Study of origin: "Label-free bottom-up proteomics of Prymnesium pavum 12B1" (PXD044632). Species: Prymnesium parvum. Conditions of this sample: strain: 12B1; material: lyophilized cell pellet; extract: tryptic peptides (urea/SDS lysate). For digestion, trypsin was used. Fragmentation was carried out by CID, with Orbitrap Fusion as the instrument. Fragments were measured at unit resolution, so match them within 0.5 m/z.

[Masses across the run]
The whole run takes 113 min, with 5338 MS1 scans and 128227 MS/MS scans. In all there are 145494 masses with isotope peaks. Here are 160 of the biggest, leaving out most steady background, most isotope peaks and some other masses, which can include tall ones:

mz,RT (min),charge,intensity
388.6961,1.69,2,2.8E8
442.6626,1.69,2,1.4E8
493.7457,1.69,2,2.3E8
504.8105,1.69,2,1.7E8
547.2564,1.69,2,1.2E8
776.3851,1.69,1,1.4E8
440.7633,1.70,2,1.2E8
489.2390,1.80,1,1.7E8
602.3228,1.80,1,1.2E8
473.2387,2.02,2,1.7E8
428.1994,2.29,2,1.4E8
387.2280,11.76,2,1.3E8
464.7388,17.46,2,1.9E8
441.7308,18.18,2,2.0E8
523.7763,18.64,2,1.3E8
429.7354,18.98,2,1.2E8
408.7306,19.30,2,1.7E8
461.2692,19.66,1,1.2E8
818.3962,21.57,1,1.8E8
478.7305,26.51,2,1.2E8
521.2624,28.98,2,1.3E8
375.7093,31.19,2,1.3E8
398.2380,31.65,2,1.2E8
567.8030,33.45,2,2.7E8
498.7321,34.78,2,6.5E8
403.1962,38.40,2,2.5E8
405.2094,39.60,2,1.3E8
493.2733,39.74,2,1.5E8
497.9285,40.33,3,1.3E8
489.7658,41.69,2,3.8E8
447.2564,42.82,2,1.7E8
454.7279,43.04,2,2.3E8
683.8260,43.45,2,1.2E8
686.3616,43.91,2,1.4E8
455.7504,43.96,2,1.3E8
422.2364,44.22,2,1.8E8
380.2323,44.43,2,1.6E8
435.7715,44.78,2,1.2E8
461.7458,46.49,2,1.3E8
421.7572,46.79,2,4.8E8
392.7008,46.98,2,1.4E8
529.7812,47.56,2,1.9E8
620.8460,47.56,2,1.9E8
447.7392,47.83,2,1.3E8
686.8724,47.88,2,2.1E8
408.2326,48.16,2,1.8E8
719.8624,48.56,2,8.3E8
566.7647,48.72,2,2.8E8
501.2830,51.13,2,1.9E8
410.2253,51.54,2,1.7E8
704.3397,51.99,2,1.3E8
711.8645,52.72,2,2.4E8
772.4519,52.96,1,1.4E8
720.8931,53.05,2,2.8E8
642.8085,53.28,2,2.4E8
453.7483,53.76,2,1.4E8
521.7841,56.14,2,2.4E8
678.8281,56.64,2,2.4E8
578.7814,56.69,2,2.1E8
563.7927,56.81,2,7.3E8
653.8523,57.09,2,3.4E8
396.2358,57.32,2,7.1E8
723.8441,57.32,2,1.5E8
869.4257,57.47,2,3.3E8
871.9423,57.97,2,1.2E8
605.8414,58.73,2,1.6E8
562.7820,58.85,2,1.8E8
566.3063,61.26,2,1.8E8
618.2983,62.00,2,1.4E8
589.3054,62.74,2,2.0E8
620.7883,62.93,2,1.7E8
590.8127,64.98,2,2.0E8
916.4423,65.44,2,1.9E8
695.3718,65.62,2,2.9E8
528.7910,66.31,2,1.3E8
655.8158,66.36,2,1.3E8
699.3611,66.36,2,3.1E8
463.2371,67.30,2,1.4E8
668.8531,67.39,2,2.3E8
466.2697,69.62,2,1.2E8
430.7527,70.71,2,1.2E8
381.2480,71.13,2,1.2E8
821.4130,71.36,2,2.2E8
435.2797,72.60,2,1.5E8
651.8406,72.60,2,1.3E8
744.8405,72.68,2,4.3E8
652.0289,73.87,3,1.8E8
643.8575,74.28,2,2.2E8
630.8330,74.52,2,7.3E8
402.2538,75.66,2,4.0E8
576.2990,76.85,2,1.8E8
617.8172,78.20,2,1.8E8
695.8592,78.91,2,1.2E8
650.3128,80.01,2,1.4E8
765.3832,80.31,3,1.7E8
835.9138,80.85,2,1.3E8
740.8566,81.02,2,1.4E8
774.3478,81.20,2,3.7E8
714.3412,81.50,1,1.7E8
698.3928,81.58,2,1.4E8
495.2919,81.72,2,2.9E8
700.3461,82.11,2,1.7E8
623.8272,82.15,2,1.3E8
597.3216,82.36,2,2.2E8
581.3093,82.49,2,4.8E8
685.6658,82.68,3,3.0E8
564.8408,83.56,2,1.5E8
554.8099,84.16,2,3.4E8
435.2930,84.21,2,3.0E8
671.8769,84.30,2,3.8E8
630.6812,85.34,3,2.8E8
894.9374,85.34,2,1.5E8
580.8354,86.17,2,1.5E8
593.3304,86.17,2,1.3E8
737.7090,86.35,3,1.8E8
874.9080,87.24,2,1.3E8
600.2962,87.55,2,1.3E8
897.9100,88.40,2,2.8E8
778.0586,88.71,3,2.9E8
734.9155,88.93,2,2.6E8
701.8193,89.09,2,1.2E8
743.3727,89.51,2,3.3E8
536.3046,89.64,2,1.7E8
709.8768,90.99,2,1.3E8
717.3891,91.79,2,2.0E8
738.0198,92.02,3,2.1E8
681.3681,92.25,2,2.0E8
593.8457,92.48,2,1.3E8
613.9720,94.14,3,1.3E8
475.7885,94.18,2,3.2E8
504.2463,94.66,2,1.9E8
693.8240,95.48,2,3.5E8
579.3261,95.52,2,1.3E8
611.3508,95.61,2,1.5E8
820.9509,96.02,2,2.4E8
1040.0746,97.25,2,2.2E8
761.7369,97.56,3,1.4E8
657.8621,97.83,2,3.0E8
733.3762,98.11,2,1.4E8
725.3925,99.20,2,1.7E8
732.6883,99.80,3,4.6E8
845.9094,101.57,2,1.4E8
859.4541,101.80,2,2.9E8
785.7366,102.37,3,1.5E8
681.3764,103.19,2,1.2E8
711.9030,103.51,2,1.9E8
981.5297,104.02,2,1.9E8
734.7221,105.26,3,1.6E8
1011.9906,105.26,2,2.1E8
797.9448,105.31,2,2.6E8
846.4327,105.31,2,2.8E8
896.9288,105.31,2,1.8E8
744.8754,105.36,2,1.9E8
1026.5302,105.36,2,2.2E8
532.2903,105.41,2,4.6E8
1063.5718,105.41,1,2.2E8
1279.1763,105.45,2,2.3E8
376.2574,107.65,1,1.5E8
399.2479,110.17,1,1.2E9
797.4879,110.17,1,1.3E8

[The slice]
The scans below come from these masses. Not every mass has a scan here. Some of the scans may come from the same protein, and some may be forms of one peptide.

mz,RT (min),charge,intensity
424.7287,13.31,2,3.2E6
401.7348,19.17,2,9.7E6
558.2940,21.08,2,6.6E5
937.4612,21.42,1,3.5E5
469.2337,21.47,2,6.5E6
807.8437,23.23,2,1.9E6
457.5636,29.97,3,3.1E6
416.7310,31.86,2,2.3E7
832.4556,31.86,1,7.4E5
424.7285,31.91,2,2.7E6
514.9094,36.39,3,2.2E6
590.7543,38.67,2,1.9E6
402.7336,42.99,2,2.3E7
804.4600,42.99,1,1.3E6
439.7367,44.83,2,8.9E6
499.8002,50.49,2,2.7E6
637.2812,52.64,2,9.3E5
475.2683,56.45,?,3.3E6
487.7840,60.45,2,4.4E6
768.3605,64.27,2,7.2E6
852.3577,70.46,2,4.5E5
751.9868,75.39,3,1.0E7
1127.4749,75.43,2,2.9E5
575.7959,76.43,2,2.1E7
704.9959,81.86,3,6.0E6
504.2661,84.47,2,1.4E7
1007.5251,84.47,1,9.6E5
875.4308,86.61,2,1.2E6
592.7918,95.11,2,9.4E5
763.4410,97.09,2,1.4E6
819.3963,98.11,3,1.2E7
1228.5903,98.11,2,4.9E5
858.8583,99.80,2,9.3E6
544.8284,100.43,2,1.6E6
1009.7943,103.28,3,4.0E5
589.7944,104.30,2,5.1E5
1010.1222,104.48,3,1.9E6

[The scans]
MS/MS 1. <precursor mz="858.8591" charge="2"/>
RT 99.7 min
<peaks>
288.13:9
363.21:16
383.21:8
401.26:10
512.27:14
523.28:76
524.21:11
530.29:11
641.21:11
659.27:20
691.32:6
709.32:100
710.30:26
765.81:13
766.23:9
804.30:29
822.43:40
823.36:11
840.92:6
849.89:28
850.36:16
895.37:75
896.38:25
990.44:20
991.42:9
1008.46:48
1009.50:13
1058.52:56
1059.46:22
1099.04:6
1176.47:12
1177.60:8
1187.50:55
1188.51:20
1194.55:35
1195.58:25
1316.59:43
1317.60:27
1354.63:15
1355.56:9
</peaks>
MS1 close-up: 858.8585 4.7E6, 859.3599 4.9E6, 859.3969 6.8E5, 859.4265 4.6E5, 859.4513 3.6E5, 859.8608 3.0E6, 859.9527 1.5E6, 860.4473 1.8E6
ID: GETLEEYWWC(+57.02)TDK
ID confidence: firm
From: Multifunctional fusion protein (AB1Y20_019795, A0AB34JV15)
Marked peaks: 709.32 [y5], 523.28 [y4], 895.37 [y6], 1058.52 [y7], 1187.50 [y8], 1008.46 [b8], 1316.59 [y9], 822.43 [b7], 1194.55 [b9], 804.30 [b7-18], 849.89 [parent-18^2], 1317.60 [y9 isotope], 710.30 [y5 isotope], 896.38 [y6 isotope], 1195.58 [b9 isotope], 1059.46 [y7 isotope], 659.27 [b6], 1188.51 [y8 isotope], 990.44 [b8-18], 363.21 [y3], 1354.63 [b10], 512.27 [b5-18], 1009.50 [b8 isotope], 765.81 [y11^2], 1176.47 [b9-18], 530.29 [b5], 524.21 [y4 isotope], 823.36 [b7 isotope], 401.26 [b4], 1355.56 [b10 isotope], 991.42 [b8-18 isotope], 288.13 [b3], 383.21 [b4-18], 1177.60 [b9-18 isotope], 691.32 [y5-18]

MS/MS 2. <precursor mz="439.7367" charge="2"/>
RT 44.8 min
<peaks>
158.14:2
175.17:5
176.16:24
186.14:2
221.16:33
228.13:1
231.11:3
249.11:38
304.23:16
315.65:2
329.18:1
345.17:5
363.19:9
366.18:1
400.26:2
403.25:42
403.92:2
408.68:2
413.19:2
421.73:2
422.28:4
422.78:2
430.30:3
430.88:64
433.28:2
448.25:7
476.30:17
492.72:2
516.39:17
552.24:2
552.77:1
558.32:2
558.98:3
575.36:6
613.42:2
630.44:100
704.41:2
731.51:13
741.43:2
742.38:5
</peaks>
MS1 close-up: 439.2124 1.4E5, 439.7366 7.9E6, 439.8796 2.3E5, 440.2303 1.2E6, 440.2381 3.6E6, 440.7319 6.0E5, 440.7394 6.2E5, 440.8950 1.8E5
ID: FTNLVER
ID confidence: firm
From: Multifunctional fusion protein (AB1Y20_019795, A0AB34JV15)
Marked peaks: 630.44 [y5], 430.88 [parent-18^2], 403.25 [y3], 249.11 [b2], 221.16 [a2], 516.39 [y4], 476.30 [b4], 304.23 [y2], 731.51 [y6], 363.19 [b3], 448.25 [a4], 575.36 [b5], 345.17 [b3-18], 175.17 [y1], 231.11 [b2-18], 704.41 [b6], 158.14 [y1-17], 315.65 [y5^2]

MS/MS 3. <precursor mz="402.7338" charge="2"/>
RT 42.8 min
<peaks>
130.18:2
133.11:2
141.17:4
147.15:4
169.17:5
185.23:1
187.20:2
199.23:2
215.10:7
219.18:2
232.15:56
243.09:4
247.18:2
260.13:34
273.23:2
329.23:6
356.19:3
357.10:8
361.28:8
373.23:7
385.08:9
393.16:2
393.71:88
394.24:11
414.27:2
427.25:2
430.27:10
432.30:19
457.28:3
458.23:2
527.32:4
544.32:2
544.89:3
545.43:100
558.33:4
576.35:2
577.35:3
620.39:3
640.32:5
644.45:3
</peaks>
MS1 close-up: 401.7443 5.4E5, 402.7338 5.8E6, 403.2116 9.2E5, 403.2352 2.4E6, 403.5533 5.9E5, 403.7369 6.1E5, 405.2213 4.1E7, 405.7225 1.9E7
ID: C(+57.02)VLATIK
ID confidence: good
From: Multifunctional fusion protein (AB1Y20_019795, A0AB34JV15)
Marked peaks: 545.43 [y5], 393.71 [parent-18^2], 232.15 [a2], 260.13 [b2 or y2], 432.30 [y4], 361.28 [y3], 373.23 [b3], 640.32 [b6-18], 147.15 [y1], 644.45 [y6], 133.11 [a1]

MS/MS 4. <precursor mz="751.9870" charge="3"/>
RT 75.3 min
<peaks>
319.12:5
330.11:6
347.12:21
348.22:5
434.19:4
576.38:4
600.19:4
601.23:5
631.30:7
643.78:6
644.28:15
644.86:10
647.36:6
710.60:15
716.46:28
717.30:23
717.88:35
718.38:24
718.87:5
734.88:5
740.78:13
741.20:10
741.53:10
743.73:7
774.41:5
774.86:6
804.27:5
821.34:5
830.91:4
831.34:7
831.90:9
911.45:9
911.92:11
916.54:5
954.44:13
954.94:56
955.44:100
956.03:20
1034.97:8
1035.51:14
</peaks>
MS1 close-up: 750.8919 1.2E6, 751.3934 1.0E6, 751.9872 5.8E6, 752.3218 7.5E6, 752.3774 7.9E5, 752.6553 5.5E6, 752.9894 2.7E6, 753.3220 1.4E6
ID: WC(+57.02)SC(+57.02)NIFSTQDHAAAAC(+57.02)VR
ID confidence: firm
From: Multifunctional fusion protein (AB1Y20_019795, A0AB34JV15)
Marked peaks: 718.38 [y7], 347.12 [b2], 644.28 [y12^2], 954.44 [y17^2], 647.36 [y6], 821.34 [b6], 319.12 [a2], 576.38 [y5], 600.19 [y11^2]

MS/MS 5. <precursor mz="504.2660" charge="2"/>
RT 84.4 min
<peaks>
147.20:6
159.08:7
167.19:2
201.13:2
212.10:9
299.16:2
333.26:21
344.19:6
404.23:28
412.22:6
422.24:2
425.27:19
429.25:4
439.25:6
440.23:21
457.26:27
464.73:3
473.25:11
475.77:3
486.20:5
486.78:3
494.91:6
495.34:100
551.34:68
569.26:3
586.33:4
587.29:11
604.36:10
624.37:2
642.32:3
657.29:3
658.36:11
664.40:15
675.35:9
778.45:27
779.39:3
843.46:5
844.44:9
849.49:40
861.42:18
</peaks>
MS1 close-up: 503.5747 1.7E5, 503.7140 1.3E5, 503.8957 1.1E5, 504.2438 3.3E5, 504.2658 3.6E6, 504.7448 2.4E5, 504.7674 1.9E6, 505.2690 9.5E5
ID: GTANIFAWK
ID confidence: firm
From: Multifunctional fusion protein (AB1Y20_019795, A0AB34JV15)
Marked peaks: 495.34 [parent-18^2], 551.34 [y4], 849.49 [y7], 404.23 [y3], 778.45 [y6], 457.26 [b5], 333.26 [y2], 440.23 [b5-17], 425.27 [y7^2], 861.42 [b8], 664.40 [y5], 658.36 [b7-17], 587.29 [b6-17], 604.36 [b6], 675.35 [b7], 212.10 [b3-18], 844.44 [b8-17], 147.20 [y1], 344.19 [b4], 439.25 [b5-18], 843.46 [b8-18], 586.33 [b6-18], 429.25 [a5], 657.29 [b7-18], 779.39 [y6 isotope], 475.77 [y8^2]

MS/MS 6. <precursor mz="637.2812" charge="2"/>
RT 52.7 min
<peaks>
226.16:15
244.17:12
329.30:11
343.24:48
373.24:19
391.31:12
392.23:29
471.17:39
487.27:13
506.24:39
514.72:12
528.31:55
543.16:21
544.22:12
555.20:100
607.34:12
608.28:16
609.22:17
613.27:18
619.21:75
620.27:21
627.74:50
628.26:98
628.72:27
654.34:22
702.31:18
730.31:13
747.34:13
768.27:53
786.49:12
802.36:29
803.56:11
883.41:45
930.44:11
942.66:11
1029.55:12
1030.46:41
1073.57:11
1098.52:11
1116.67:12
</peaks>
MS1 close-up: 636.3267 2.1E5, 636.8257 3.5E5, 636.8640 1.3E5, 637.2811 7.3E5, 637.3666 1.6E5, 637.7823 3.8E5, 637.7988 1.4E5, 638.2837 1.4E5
ID: (+27.99)-SKFDNVYGC(+57.02)R
ID confidence: good
From: Multifunctional fusion protein (AB1Y20_019795, A0AB34JV15)
Marked peaks: 555.20 [y4], 628.26 [parent-18^2], 768.27 [y6], 883.41 [y7], 1030.46 [y8], 506.24 [b4], 392.23 [y3], 654.34 [y5], 373.24 [b3-18], 702.31 [b6-17], 226.16 [b2-18], 391.31 [b3], 244.17 [b2]

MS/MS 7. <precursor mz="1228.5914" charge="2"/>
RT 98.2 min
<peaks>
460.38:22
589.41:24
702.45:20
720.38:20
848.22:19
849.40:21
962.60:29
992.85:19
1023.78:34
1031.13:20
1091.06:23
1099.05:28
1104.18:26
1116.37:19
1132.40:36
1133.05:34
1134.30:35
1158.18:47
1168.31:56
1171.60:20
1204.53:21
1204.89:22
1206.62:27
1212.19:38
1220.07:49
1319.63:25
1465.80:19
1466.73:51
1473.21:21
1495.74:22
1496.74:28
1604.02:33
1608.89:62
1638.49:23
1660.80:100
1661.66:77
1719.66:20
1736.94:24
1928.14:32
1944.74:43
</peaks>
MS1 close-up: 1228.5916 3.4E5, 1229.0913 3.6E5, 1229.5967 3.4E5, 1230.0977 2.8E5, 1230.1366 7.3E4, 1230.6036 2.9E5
ID: NNAIVGNIGHFDNEIQMEALEK
ID confidence: firm
From: Multifunctional fusion protein (AB1Y20_019795, A0AB34JV15)
Marked peaks: 1660.80 [y14], 1661.66 [y14 isotope], 1608.89 [b15], 1466.73 [y12], 1220.07 [parent-18^2], 1604.02 [y13], 962.60 [a10], 1319.63 [y11], 1736.94 [b16], 589.41 [y5], 1091.06 [b20^2], 1495.74 [b14], 460.38 [y4], 1204.53 [y10], 720.38 [y6], 702.45 [y6-18], 1171.60 [y21^2]

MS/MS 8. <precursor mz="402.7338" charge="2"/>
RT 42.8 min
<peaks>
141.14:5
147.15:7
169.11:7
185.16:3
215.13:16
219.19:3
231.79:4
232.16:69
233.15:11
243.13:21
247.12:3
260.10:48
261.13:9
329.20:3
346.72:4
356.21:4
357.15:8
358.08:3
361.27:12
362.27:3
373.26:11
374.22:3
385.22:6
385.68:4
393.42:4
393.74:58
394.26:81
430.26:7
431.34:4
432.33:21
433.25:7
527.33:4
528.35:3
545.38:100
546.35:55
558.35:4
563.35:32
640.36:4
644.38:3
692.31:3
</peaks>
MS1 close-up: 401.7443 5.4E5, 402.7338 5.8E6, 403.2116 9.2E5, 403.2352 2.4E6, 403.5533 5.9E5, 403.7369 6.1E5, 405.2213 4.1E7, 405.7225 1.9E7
The same precursor as scan 3 and at about the same time. The peaks in common include that scan's b3, y1, y3, y4, y5 and y6.
ID: C(+57.02)VLATIK
ID confidence: good
From: Multifunctional fusion protein (AB1Y20_019795, A0AB34JV15)
Marked peaks: 545.38 [y5], 232.16 [a2], 393.74 [parent-18^2], 260.10 [b2], 243.13 [y2-17 or b2-17], 432.33 [y4], 361.27 [y3], 373.26 [b3], 147.15 [y1], 433.25 [y4 isotope], 640.36 [b6-18], 374.22 [b3 isotope], 362.27 [y3 isotope], 644.38 [y6]

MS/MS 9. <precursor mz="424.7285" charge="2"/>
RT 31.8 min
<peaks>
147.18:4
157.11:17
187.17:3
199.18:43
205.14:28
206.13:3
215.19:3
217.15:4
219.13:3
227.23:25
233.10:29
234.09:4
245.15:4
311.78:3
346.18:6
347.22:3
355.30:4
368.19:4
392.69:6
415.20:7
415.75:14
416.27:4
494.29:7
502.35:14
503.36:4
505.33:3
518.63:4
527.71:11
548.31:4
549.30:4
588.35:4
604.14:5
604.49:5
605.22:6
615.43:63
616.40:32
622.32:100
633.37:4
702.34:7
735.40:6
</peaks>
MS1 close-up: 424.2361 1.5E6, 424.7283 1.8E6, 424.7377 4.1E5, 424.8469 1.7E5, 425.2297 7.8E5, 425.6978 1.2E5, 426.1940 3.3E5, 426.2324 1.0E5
ID: LIQM(+15.99)AEK
ID confidence: firm
From: Multifunctional fusion protein (AB1Y20_019795, A0AB34JV15)
Marked peaks: 622.32 [y5], 199.18 [a2], 227.23 [b2], 502.35 [b4], 415.75 [parent-18^2], 702.34 [b6], 494.29 [y4], 605.22 [y5-17], 735.40 [y6], 503.36 [b4 isotope], 368.19 [y6^2], 147.18 [y1], 355.30 [b3], 311.78 [y5^2], 347.22 [y3]

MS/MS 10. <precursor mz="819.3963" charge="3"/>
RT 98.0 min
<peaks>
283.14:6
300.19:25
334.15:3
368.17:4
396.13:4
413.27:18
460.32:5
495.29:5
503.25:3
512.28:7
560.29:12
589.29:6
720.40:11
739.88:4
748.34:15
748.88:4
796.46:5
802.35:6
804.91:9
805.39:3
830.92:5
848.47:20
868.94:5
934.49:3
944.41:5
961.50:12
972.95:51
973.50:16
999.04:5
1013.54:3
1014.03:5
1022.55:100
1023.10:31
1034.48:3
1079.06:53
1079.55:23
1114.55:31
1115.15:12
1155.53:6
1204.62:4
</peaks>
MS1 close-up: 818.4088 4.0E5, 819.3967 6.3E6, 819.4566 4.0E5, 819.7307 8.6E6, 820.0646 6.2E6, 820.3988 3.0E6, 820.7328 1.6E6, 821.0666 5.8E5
Same neutral mass as scan 7, at another charge and at about the same time. The peaks in common include that scan's y4, y5, y6 and y10.
ID: NNAIVGNIGHFDNEIQMEALEK
ID confidence: firm
From: Multifunctional fusion protein (AB1Y20_019795, A0AB34JV15)
Marked peaks: 1022.55 [y18^2], 1079.06 [y19^2], 972.95 [y17^2], 1114.55 [y20^2], 300.19 [b3], 848.47 [y7], 413.27 [b4], 748.34 [b14^2], 560.29 [b11-18^2], 961.50 [y8], 720.40 [y6], 804.91 [b15^2], 512.28 [b5], 589.29 [y5], 1155.53 [b21^2], 283.14 [b3-17], 802.35 [y13^2], 460.32 [y4], 830.92 [y14^2], 495.29 [b5-17], 999.04 [b18^2], 796.46 [b8], 868.94 [b16^2], 396.13 [b4-17], 1204.62 [y10], 1034.48 [b19^2], 934.49 [b17^2], 1013.54 [y18-18^2]

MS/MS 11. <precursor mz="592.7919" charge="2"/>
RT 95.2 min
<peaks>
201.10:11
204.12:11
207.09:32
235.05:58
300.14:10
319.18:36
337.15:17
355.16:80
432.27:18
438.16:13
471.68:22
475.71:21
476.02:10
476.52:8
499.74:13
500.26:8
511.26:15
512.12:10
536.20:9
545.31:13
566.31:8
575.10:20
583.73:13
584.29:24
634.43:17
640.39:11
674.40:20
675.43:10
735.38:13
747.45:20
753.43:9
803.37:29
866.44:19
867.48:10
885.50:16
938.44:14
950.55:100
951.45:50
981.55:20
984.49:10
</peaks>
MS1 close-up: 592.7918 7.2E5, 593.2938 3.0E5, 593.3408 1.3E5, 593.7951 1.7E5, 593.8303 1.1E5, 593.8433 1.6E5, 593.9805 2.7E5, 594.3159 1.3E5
ID: YAFEELIDGK
ID confidence: firm
From: Amine oxidase (AB1Y20_022005, A0AB34JG07)
Marked peaks: 950.55 [y8], 235.05 [b2], 951.45 [y8 isotope], 319.18 [y3], 207.09 [a2], 803.37 [y7], 475.71 [y8^2], 981.55 [b8], 674.40 [y6], 866.44 [b7], 432.27 [y4], 511.26 [b4], 735.38 [b6-18], 583.73 [parent-18^2], 545.31 [y5], 640.39 [b5], 204.12 [y2], 867.48 [b7 isotope], 675.43 [y6 isotope], 753.43 [b6]

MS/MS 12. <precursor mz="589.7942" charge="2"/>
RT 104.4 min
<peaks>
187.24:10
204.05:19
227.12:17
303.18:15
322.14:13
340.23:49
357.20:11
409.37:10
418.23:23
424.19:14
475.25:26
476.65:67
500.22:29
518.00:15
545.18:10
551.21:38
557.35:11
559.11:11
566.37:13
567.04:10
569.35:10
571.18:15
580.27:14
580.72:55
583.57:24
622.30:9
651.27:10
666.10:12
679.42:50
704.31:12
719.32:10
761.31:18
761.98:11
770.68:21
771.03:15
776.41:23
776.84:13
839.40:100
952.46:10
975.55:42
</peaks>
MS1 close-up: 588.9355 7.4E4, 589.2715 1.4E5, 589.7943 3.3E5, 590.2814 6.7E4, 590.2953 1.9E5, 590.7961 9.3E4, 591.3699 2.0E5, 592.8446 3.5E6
ID: (+27.99)-VVIC(+57.02)GFGDVGK
ID confidence: good
From: Multifunctional fusion protein (AB1Y20_019795, A0AB34JV15)
Marked peaks: 839.40 [y8], 476.65 [y9^2], 580.72 [parent-18^2], 679.42 [y7], 340.23 [b3], 975.55 [b9], 500.22 [b4], 475.25 [y5], 418.23 [y4], 204.05 [y2], 761.31 [b7], 227.12 [b2], 303.18 [y3], 322.14 [b3-18], 704.31 [b6], 557.35 [b5], 952.46 [y9], 622.30 [y6]

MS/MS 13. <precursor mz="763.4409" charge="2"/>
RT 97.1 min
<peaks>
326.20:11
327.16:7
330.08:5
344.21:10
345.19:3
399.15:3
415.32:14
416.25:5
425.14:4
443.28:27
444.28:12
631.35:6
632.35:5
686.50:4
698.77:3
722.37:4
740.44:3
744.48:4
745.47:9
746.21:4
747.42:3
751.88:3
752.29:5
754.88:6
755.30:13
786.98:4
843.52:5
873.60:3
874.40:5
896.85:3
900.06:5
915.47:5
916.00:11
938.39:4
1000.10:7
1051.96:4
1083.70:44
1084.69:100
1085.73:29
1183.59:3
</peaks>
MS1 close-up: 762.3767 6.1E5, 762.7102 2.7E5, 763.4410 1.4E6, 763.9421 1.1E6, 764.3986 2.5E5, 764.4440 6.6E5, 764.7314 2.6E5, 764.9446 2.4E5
ID: ITEVPIELGNLTVK
ID confidence: good
From: Uncharacterized protein (AB1Y20_000292, A0AB34K470)
Marked peaks: 1083.70 [y10], 443.28 [b4], 415.32 [a4], 755.30 [parent-17^2], 326.20 [b3-18], 344.21 [b3], 631.35 [y6], 744.48 [y7], 425.14 [b4-18], 873.60 [y8]

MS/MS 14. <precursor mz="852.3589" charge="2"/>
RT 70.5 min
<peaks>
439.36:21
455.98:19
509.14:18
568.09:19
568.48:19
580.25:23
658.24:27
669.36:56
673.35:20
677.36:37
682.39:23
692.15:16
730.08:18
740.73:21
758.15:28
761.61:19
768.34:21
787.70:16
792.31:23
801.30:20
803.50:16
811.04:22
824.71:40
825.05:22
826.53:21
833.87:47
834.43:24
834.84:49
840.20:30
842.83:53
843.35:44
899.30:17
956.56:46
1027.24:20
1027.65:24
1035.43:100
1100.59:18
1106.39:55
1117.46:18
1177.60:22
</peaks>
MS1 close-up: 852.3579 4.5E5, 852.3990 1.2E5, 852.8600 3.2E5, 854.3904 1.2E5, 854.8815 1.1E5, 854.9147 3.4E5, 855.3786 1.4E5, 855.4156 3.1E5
ID: EYYAAAWGDEAQSDK
ID confidence: firm
From: C3H1-type domain-containing protein (AB1Y20_016728, A0AB34IBW6)
Marked peaks: 1035.43 [y9], 669.36 [b6], 1106.39 [y10], 843.35 [parent-18^2], 677.36 [y6], 580.25 [b5-18], 792.31 [y7], 1177.60 [y11]

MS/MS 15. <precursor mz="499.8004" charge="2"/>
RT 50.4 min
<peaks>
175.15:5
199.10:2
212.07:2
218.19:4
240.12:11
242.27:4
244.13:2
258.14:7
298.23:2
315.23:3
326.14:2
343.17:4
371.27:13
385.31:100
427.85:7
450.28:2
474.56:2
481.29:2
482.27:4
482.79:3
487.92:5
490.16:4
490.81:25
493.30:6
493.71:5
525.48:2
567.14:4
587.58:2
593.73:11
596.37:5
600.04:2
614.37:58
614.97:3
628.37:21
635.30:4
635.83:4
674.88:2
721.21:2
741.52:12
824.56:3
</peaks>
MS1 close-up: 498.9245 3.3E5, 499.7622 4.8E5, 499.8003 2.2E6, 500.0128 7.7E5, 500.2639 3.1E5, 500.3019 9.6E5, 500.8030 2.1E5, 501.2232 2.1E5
ID: GSILKDPLR
ID confidence: good
From: Multifunctional fusion protein (AB1Y20_019795, A0AB34JV15)
Marked peaks: 385.31 [y3], 614.37 [b6], 490.81 [parent-18^2], 628.37 [y5], 371.27 [b4], 741.52 [y6], 240.12 [b3-18], 258.14 [b3], 427.85 [y7^2], 175.15 [y1], 596.37 [b6-18], 824.56 [b8], 481.29 [b5-18]

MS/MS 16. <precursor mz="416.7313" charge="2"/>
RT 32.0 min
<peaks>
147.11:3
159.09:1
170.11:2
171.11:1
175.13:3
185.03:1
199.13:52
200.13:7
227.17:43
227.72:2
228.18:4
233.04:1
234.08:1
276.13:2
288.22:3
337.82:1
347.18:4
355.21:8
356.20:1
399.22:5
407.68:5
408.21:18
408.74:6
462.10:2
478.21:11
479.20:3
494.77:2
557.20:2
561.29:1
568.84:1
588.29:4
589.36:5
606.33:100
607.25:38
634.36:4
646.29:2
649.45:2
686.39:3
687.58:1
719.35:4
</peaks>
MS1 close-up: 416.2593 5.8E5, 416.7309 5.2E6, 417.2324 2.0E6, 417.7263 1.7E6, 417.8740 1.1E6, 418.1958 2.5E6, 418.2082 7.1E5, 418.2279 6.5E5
Against scan 9, the neutral mass is about 15.99 Da lighter. Recurring here: that scan's b2, b3, y1 and y3. Moved by the same mass: that scan's b6 to 686.39, y4 to 478.21, y5 to 606.33, y6 to 719.35.
ID: LIQMAEK
ID confidence: firm
From: Multifunctional fusion protein (AB1Y20_019795, A0AB34JV15)
Marked peaks: 606.33 [y5], 199.13 [a2], 227.17 [b2], 607.25 [y5 isotope], 478.21 [y4], 355.21 [b3], 407.68 [parent-18^2], 719.35 [y6], 347.18 [y3], 588.29 [y5-18], 147.11 [y1], 686.39 [b6], 479.20 [y4 isotope], 276.13 [y2], 356.20 [b3 isotope], 687.58 [b6 isotope]

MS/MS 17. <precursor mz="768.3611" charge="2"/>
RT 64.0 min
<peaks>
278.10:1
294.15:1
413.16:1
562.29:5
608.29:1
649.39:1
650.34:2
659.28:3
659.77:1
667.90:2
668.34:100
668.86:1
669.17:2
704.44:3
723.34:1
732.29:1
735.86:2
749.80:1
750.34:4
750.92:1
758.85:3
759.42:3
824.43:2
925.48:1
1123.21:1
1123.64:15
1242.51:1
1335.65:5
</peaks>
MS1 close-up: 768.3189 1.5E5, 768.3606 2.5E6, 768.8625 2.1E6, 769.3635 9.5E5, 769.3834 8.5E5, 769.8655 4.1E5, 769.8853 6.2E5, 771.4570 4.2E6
ID: SLPDPTTTDNAEFK
ID confidence: firm
From: Multifunctional fusion protein (AB1Y20_019795, A0AB34JV15)
Marked peaks: 668.34 [y12^2], 1123.64 [y10], 1335.65 [y12], 562.29 [y10^2], 659.28 [y12-18^2], 759.42 [parent-18^2], 413.16 [b4], 1242.51 [b12], 294.15 [y2], 723.34 [y6], 608.29 [y5]

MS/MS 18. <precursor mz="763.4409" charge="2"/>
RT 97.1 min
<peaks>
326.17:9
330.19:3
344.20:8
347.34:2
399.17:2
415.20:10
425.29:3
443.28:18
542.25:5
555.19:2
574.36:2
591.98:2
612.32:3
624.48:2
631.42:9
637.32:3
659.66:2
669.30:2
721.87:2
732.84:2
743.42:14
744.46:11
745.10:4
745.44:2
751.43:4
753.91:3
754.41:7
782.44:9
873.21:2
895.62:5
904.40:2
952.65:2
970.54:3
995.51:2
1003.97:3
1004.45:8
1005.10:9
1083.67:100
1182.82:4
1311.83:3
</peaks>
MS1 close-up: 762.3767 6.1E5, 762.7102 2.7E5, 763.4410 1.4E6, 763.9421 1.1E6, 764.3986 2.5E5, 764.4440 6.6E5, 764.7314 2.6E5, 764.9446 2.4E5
Same precursor as scan 13 and at about the same time. Recurring here: that scan's b3, b4, y6, y7 and y10.
ID: ITEVPIELGNLTVK
ID confidence: firm
From: Uncharacterized protein (AB1Y20_000292, A0AB34K470)
Marked peaks: 1083.67 [y10], 443.28 [b4], 744.46 [y7], 415.20 [a4], 326.17 [b3-18], 782.44 [b7], 631.42 [y6], 344.20 [b3], 895.62 [b8], 1182.82 [y11], 330.19 [y3-17], 1311.83 [y12], 425.29 [b4-18], 591.98 [y11^2], 952.65 [b9], 574.36 [y5], 347.34 [y3]

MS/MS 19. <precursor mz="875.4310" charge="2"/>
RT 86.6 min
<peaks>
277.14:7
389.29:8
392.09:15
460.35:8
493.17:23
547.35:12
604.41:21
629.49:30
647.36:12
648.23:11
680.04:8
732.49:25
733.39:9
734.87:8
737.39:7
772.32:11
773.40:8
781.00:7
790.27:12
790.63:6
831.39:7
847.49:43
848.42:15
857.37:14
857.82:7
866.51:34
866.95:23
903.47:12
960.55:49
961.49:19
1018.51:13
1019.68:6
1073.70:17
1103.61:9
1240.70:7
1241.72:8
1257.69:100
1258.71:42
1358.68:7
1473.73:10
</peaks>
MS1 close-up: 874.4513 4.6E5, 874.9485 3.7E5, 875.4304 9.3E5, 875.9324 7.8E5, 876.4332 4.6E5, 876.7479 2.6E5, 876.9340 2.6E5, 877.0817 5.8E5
ID: FEDTPSLLDQGSATLR
ID confidence: firm
From: Uncharacterized protein (AB1Y20_010000, A0AB34K2G4)
Marked peaks: 1257.69 [y12], 960.55 [y9], 847.49 [y8], 1258.71 [y12 isotope], 866.51 [parent-18^2], 629.49 [y12^2], 732.49 [y7], 493.17 [b4], 604.41 [y6], 961.49 [y9 isotope], 1073.70 [y10], 848.42 [y8 isotope], 392.09 [b3], 1018.51 [b9], 790.27 [b7], 903.47 [b8], 547.35 [y5], 772.32 [b7-18], 1473.73 [y14], 733.39 [y7 isotope], 389.29 [y3], 680.04 [y13^2], 460.35 [y4], 1358.68 [y13], 277.14 [b2], 737.39 [y14^2], 1240.70 [y12-17], 1019.68 [b9 isotope]

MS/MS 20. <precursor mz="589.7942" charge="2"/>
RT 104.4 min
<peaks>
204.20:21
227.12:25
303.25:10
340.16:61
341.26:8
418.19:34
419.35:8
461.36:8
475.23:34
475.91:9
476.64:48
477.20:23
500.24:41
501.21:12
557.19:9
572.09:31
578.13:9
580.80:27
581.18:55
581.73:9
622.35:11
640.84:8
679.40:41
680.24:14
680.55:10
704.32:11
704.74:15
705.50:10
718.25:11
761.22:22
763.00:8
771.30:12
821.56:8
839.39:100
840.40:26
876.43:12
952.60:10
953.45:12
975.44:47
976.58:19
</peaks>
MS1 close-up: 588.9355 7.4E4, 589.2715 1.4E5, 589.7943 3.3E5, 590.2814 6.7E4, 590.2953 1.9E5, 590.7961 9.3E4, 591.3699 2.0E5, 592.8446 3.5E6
The same precursor as scan 12 and at about the same time. Recurring here: that scan's y2, y3, y4, y5, y6, y7, y8 and y9^2.
ID: (+27.99)-VVIC(+57.02)GFGDVGK
ID confidence: good
From: Multifunctional fusion protein (AB1Y20_019795, A0AB34JV15)
Marked peaks: 839.39 [y8], 340.16 [b3], 581.18 [parent-18^2], 476.64 [y9^2], 975.44 [b9], 500.24 [b4], 679.40 [y7], 475.23 [y5], 418.19 [y4], 840.40 [y8 isotope], 227.12 [b2], 761.22 [b7], 204.20 [y2], 976.58 [b9 isotope], 680.24 [y7 isotope], 501.21 [b4 isotope], 876.43 [b8], 704.32 [b6], 622.35 [y6], 303.25 [y3], 557.19 [b5], 419.35 [y4 isotope]

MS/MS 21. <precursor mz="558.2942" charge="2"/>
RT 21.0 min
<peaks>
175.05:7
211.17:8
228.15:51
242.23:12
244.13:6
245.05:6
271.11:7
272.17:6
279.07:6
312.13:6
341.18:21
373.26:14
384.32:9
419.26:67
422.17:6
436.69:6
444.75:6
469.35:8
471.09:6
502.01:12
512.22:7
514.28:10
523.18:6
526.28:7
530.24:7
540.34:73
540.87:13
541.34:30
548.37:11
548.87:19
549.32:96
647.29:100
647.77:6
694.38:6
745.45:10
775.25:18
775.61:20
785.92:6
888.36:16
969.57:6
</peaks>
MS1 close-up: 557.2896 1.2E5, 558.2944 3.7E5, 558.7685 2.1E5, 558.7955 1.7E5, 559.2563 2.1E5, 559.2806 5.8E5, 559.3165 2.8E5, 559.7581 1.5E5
ID: LNIKPQC(+57.02)DK
ID confidence: firm
From: Multifunctional fusion protein (AB1Y20_019795, A0AB34JV15)
Marked peaks: 647.29 [y5], 549.32 [parent-18^2], 228.15 [b2], 341.18 [b3], 775.25 [y6], 888.36 [y7], 502.01 [y8^2], 548.37 [b5-18], 211.17 [b2-17], 469.35 [b4], 244.13 [y2-18], 444.75 [y7^2], 422.17 [y3], 694.38 [b6], 969.57 [b8]

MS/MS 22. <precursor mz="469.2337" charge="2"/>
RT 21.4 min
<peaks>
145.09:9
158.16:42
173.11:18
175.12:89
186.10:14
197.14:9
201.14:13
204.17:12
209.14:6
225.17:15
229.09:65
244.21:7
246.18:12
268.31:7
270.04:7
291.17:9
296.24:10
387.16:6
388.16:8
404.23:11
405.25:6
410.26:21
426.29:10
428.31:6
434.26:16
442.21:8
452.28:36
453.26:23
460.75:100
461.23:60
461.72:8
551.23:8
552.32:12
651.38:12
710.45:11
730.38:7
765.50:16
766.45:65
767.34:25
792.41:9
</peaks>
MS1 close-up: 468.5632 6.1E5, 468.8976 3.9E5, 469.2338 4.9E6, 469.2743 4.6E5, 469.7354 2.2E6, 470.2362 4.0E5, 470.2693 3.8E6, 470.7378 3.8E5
ID: ATDVM(+15.99)LSGK
ID confidence: firm
From: Multifunctional fusion protein (AB1Y20_019795, A0AB34JV15)
Marked peaks: 173.11 [b2], 765.50 [y7], 186.10 [y2-18], 204.17 [y2], 404.23 [y4], 291.17 [y3], 145.09 [a2], 551.23 [y5], 270.04 [b3-18], 387.16 [b4]

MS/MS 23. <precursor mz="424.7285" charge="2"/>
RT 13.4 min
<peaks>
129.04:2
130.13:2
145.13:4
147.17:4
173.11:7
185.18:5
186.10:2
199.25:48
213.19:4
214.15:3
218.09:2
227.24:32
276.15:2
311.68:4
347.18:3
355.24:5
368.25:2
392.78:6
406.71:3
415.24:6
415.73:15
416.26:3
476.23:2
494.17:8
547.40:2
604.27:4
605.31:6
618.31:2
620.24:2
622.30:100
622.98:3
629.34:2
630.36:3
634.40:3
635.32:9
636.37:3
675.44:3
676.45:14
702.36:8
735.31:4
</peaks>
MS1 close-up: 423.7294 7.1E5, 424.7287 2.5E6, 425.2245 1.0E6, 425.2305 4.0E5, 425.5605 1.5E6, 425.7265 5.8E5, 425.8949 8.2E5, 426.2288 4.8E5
The same precursor as scan 9, but 18 min earlier. The peaks in common include scan 9's b3, b6, y1, y3, y4, y5, y5^2 and y6.
ID: LIQM(+15.99)AEK
ID confidence: firm
From: Multifunctional fusion protein (AB1Y20_019795, A0AB34JV15)
Marked peaks: 622.30 [y5], 199.25 [a2], 227.24 [b2], 415.73 [parent-18^2], 702.36 [b6], 494.17 [y4], 605.31 [y5-17], 355.24 [b3], 147.17 [y1], 311.68 [y5^2], 604.27 [y5-18], 735.31 [y6], 347.18 [y3], 276.15 [y2], 476.23 [y4-18]

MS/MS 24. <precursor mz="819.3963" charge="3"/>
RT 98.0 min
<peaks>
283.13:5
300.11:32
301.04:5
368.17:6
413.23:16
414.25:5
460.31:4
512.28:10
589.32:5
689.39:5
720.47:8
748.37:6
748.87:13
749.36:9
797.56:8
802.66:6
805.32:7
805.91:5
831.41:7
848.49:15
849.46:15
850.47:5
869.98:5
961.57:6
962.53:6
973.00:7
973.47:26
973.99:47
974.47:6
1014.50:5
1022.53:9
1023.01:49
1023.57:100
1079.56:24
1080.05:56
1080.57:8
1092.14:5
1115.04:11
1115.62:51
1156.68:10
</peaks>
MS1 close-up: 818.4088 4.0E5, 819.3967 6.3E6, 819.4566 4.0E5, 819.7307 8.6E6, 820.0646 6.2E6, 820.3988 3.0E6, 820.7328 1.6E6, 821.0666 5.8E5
Same precursor as scan 10 and at about the same time. Shared peaks include that scan's y5, y6, y7, y8, y13^2, y17^2, y18^2 and y20^2.
ID: NNAIVGNIGHFDNEIQMEALEK
ID confidence: good
From: Multifunctional fusion protein (AB1Y20_019795, A0AB34JV15)
Marked peaks: 300.11 [b3], 413.23 [b4], 848.49 [y7], 1115.04 [y20^2], 512.28 [b5], 1022.53 [y18^2], 720.47 [y6], 973.00 [y17^2], 961.57 [y8], 802.66 [y13^2], 748.37 [b14^2], 589.32 [y5], 414.25 [b4 isotope], 283.13 [b3-17], 460.31 [y4]

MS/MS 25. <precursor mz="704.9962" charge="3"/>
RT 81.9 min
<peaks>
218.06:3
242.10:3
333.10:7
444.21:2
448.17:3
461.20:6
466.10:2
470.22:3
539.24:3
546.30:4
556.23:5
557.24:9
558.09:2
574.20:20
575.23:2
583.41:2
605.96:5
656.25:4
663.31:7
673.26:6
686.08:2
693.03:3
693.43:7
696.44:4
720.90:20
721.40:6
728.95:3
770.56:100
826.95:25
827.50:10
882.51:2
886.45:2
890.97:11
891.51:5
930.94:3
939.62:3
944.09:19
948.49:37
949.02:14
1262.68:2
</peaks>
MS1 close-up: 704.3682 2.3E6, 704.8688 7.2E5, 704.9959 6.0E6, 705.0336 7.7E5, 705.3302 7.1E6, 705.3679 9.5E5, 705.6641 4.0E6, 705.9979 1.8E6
ID: GC(+57.02)DQIVDDGGDATLLLHEGK
ID confidence: firm
From: Multifunctional fusion protein (AB1Y20_019795, A0AB34JV15)
Marked peaks: 770.56 [y15^2], 948.49 [y18^2], 826.95 [y16^2], 720.90 [y14^2], 574.20 [b5], 890.97 [y17^2 or b17^2], 557.24 [b5-17], 663.31 [y13^2], 673.26 [b6], 461.20 [b4], 556.23 [b5-18], 605.96 [y12^2], 656.25 [b6-17], 696.44 [y6], 218.06 [b2], 470.22 [y4], 939.62 [y18-18^2], 583.41 [y5], 575.23 [b5 isotope], 444.21 [b4-17], 558.09 [b5-17 isotope]

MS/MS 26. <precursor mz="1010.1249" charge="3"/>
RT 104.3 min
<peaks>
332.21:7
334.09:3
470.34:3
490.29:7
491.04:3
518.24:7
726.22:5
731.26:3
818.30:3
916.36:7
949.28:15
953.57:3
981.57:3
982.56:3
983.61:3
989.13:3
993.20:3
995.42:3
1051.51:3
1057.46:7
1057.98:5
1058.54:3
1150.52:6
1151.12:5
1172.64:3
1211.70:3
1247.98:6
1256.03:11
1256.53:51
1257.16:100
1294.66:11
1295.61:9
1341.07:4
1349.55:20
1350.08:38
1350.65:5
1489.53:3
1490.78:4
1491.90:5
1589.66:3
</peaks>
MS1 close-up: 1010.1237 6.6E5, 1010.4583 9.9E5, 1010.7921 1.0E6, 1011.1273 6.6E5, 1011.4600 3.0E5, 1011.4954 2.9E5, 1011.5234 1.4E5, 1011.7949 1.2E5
ID: ALM(+15.99)WPDGEGC(+57.02)DQIVDDGGDATLLLHEGK
ID confidence: good
From: Multifunctional fusion protein (AB1Y20_019795, A0AB34JV15) (or a close relative)
Marked peaks: 1256.53 [y24^2], 1349.55 [y25^2], 332.21 [b3], 518.24 [b4], 916.36 [b8], 490.29 [a4], 470.34 [y4], 1489.53 [b13], 981.57 [y9]

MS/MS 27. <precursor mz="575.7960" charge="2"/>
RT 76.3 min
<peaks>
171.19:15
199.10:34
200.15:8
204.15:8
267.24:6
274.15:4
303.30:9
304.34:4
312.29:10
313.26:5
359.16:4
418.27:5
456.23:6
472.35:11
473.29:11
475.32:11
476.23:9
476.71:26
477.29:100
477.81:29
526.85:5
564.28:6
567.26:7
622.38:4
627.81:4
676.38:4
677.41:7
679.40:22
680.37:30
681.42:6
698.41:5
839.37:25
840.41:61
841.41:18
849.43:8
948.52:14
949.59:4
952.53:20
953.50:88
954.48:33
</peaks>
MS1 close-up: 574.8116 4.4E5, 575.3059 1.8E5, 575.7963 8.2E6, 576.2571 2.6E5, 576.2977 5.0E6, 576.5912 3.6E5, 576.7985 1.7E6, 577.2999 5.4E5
Relative to scan 12, the neutral mass is about 28.00 Da lighter. Recurring here: scan 12's y3, y4, y5, y6, y7, y8, y9 and y9^2. Moved by the same mass: that scan's b2 to 199.10, b3 to 312.29, b4 to 472.35, b6 to 676.38.
ID: VVIC(+57.02)GFGDVGK
ID confidence: firm
From: Multifunctional fusion protein (AB1Y20_019795, A0AB34JV15)
Marked peaks: 199.10 [b2], 476.71 [y9^2], 839.37 [y8], 679.40 [y7], 952.53 [y9], 171.19 [a2], 475.32 [y5], 472.35 [b4], 312.29 [b3], 303.30 [y3], 204.15 [y2], 418.27 [y4], 676.38 [b6], 622.38 [y6]

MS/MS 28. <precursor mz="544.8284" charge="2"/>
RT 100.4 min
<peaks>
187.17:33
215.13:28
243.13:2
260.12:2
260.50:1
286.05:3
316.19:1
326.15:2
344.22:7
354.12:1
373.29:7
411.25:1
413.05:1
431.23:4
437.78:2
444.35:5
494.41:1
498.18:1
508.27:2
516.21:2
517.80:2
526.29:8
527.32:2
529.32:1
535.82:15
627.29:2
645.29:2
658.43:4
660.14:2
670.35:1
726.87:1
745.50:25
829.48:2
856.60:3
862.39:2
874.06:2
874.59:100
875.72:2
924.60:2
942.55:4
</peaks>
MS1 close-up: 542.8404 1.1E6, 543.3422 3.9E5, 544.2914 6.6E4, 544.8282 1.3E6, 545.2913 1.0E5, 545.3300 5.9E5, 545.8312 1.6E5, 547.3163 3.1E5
ID: TLESLTALLK
ID confidence: firm
From: C3H1-type domain-containing protein (AB1Y20_016728, A0AB34IBW6)
Marked peaks: 874.59 [y8], 187.17 [a2], 215.13 [b2], 745.50 [y7], 535.82 [parent-18^2], 526.29 [b5-18], 344.22 [b3], 373.29 [y3], 444.35 [y4], 658.43 [y6], 431.23 [b4], 942.55 [b9], 856.60 [y8-18], 829.48 [b8], 260.12 [y2], 645.29 [b6], 875.72 [y8 isotope]

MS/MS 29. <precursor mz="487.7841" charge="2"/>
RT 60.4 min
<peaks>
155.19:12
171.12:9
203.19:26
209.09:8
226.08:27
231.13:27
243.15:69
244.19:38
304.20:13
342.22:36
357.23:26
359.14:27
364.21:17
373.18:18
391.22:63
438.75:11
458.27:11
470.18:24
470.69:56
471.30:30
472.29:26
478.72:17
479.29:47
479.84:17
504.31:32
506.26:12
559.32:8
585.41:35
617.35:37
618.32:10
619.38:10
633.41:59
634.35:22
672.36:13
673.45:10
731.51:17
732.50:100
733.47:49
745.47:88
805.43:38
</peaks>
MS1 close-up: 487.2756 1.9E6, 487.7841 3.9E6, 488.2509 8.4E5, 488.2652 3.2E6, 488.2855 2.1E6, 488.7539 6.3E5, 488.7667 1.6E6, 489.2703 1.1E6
ID: NQVYLLPK
ID confidence: firm
From: Multifunctional fusion protein (AB1Y20_019795, A0AB34JV15)
Marked peaks: 732.50 [y6], 243.15 [b2], 633.41 [y5], 733.47 [y6 isotope], 244.19 [y2], 342.22 [b3], 226.08 [b2-17], 357.23 [y3], 634.35 [y5 isotope], 731.51 [b6], 478.72 [parent-18^2]

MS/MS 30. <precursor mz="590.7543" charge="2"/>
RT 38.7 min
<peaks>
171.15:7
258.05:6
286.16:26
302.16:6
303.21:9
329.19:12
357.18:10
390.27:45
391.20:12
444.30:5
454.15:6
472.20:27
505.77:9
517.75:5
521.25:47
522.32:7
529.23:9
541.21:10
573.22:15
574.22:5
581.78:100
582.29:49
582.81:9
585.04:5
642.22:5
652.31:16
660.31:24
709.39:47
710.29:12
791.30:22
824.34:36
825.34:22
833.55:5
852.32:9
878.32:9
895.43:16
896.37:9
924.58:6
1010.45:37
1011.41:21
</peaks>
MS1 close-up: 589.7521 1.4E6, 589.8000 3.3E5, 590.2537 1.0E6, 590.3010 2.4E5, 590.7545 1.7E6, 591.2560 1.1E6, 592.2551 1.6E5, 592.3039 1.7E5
ID: VADADGMMSQR
ID confidence: firm
From: C3H1-type domain-containing protein (AB1Y20_016728, A0AB34IBW6)
Marked peaks: 581.78 [parent-18^2], 521.25 [y4], 709.39 [y6], 390.27 [y3], 1010.45 [y9], 824.34 [y7], 472.20 [b5], 286.16 [b3], 660.31 [b7], 791.30 [b8], 825.34 [y7 isotope], 1011.41 [y9 isotope], 895.43 [y8], 652.31 [y5], 329.19 [a4], 710.29 [y6 isotope], 391.20 [y3 isotope], 541.21 [y10^2], 357.18 [b4], 529.23 [b6], 303.21 [y2], 896.37 [y8 isotope], 878.32 [b9], 505.77 [y9^2], 522.32 [y4 isotope], 171.15 [b2], 454.15 [b5-18], 258.05 [a3], 444.30 [a5], 642.22 [b7-18]

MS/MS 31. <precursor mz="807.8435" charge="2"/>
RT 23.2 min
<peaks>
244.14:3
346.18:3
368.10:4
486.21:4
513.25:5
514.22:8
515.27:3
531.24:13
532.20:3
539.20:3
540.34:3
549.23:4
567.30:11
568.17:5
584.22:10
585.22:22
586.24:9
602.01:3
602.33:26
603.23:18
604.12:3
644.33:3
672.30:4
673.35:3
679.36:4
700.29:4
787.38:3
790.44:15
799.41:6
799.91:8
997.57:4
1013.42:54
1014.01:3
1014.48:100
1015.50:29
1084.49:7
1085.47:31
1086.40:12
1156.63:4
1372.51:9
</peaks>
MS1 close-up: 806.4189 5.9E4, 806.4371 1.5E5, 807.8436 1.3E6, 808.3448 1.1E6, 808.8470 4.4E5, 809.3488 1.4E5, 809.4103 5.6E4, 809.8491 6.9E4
ID: SEENAAPEDGENGAPK
ID confidence: firm
From: C3H1-type domain-containing protein (AB1Y20_016728, A0AB34IBW6)
Marked peaks: 1013.42 [y10], 602.33 [b6], 585.22 [b6-17], 531.24 [b5], 584.22 [b6-18], 586.24 [b6-17 isotope], 514.22 [b5-17], 1084.49 [y11], 513.25 [b5-18], 486.21 [y5], 672.30 [y7], 346.18 [b3], 244.14 [y2], 532.20 [b5 isotope], 515.27 [b5-17 isotope], 787.38 [y8]

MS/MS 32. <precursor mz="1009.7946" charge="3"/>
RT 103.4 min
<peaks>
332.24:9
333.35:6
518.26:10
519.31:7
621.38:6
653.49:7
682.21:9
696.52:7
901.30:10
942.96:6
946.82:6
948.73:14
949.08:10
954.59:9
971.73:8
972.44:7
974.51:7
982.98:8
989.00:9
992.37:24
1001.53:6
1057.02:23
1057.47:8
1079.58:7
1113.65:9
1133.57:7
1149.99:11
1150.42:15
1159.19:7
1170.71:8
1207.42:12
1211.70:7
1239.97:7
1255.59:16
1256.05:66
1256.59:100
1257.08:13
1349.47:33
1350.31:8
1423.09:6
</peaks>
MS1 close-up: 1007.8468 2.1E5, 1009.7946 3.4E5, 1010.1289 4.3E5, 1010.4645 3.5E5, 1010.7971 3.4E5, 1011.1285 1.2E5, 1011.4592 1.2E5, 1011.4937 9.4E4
ID: ALM(+15.99)WPDGQGC(+57.02)DQIVDDGGDATLLLHEGK
ID confidence: good
From: Multifunctional fusion protein (AB1Y20_019795, A0AB34JV15)
Marked peaks: 1256.05 [y24^2], 1057.02 [y20^2], 948.73 [y18^2 or y26^3], 1207.42 [y23^2], 1149.99 [y22^2], 518.26 [b4], 332.24 [b3], 954.59 [b9-18], 972.44 [b9], 1079.58 [y10-17], 696.52 [y6]

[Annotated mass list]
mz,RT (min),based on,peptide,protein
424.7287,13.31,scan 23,LIQM(+15.99)AEK,Multifunctional fusion protein (A0AB34JV15)
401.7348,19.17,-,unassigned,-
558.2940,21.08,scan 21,LNIKPQC(+57.02)DK,Multifunctional fusion protein (A0AB34JV15)
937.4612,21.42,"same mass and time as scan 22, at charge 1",ATDVM(+15.99)LSGK,Multifunctional fusion protein (A0AB34JV15)
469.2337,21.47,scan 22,ATDVM(+15.99)LSGK,Multifunctional fusion protein (A0AB34JV15)
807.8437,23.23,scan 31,SEENAAPEDGENGAPK,C3H1-type domain-containing protein (A0AB34IBW6)
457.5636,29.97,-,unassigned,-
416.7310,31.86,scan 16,LIQMAEK,Multifunctional fusion protein (A0AB34JV15)
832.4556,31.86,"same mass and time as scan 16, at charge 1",LIQMAEK,Multifunctional fusion protein (A0AB34JV15)
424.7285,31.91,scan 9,LIQM(+15.99)AEK,Multifunctional fusion protein (A0AB34JV15)
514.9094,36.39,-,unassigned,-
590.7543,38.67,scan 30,VADADGMMSQR,C3H1-type domain-containing protein (A0AB34IBW6)
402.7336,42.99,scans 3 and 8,C(+57.02)VLATIK,Multifunctional fusion protein (A0AB34JV15)
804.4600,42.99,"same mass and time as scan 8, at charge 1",C(+57.02)VLATIK,Multifunctional fusion protein (A0AB34JV15)
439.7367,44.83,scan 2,FTNLVER,Multifunctional fusion protein (A0AB34JV15)
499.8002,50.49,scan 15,GSILKDPLR,Multifunctional fusion protein (A0AB34JV15)
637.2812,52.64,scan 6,(+27.99)-SKFDNVYGC(+57.02)R,Multifunctional fusion protein (A0AB34JV15)
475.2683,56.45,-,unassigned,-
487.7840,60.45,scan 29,NQVYLLPK,Multifunctional fusion protein (A0AB34JV15)
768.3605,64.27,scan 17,SLPDPTTTDNAEFK,Multifunctional fusion protein (A0AB34JV15)
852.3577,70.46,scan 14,EYYAAAWGDEAQSDK,C3H1-type domain-containing protein (A0AB34IBW6)
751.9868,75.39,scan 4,WC(+57.02)SC(+57.02)NIFSTQDHAAAAC(+57.02)VR,Multifunctional fusion protein (A0AB34JV15)
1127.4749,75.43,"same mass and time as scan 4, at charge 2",WC(+57.02)SC(+57.02)NIFSTQDHAAAAC(+57.02)VR,Multifunctional fusion protein (A0AB34JV15)
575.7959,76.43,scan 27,VVIC(+57.02)GFGDVGK,Multifunctional fusion protein (A0AB34JV15)
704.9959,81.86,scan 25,GC(+57.02)DQIVDDGGDATLLLHEGK,Multifunctional fusion protein (A0AB34JV15)
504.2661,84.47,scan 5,GTANIFAWK,Multifunctional fusion protein (A0AB34JV15)
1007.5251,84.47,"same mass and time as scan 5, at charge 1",GTANIFAWK,Multifunctional fusion protein (A0AB34JV15)
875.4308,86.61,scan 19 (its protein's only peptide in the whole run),FEDTPSLLDQGSATLR,Uncharacterized protein (A0AB34K2G4) (rests on one peptide)
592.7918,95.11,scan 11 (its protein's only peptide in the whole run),YAFEELIDGK,Amine oxidase (A0AB34JG07) (rests on one peptide)
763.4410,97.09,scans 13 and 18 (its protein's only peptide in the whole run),ITEVPIELGNLTVK,Uncharacterized protein (A0AB34K470) (rests on one peptide)
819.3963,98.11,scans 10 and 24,NNAIVGNIGHFDNEIQMEALEK,Multifunctional fusion protein (A0AB34JV15)
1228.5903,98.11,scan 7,NNAIVGNIGHFDNEIQMEALEK,Multifunctional fusion protein (A0AB34JV15)
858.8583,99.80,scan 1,GETLEEYWWC(+57.02)TDK,Multifunctional fusion protein (A0AB34JV15)
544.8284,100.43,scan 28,TLESLTALLK,C3H1-type domain-containing protein (A0AB34IBW6)
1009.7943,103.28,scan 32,ALM(+15.99)WPDGQGC(+57.02)DQIVDDGGDATLLLHEGK,Multifunctional fusion protein (A0AB34JV15)
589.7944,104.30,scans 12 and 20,(+27.99)-VVIC(+57.02)GFGDVGK,Multifunctional fusion protein (A0AB34JV15)
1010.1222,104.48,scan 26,ALM(+15.99)WPDGEGC(+57.02)DQIVDDGGDATLLLHEGK,Multifunctional fusion protein (A0AB34JV15) (or a close relative)

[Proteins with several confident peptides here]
- Scans 1, 2, 3, 4, 5, 6, 7, 8, 9, 10, 12, 15, 16, 17, 20, 21, 22, 23, 24, 25, 26, 27, 29 and 32: 17 peptides of Multifunctional fusion protein (AB1Y20_019795, A0AB34JV15). These scans cover residues 519-537, 539-588, 599-635, 650-656, 673-682, 692-700, 702-712, 778-799, 804-812 and 875-882 of its 926 residues. 1 of the peptides could also come from a close relative.
- Scans 14, 28, 30 and 31: 4 peptides of C3H1-type domain-containing protein (AB1Y20_016728, A0AB34IBW6). These scans cover residues 88-102, 116-125, 289-299 and 501-516 of its 591 residues.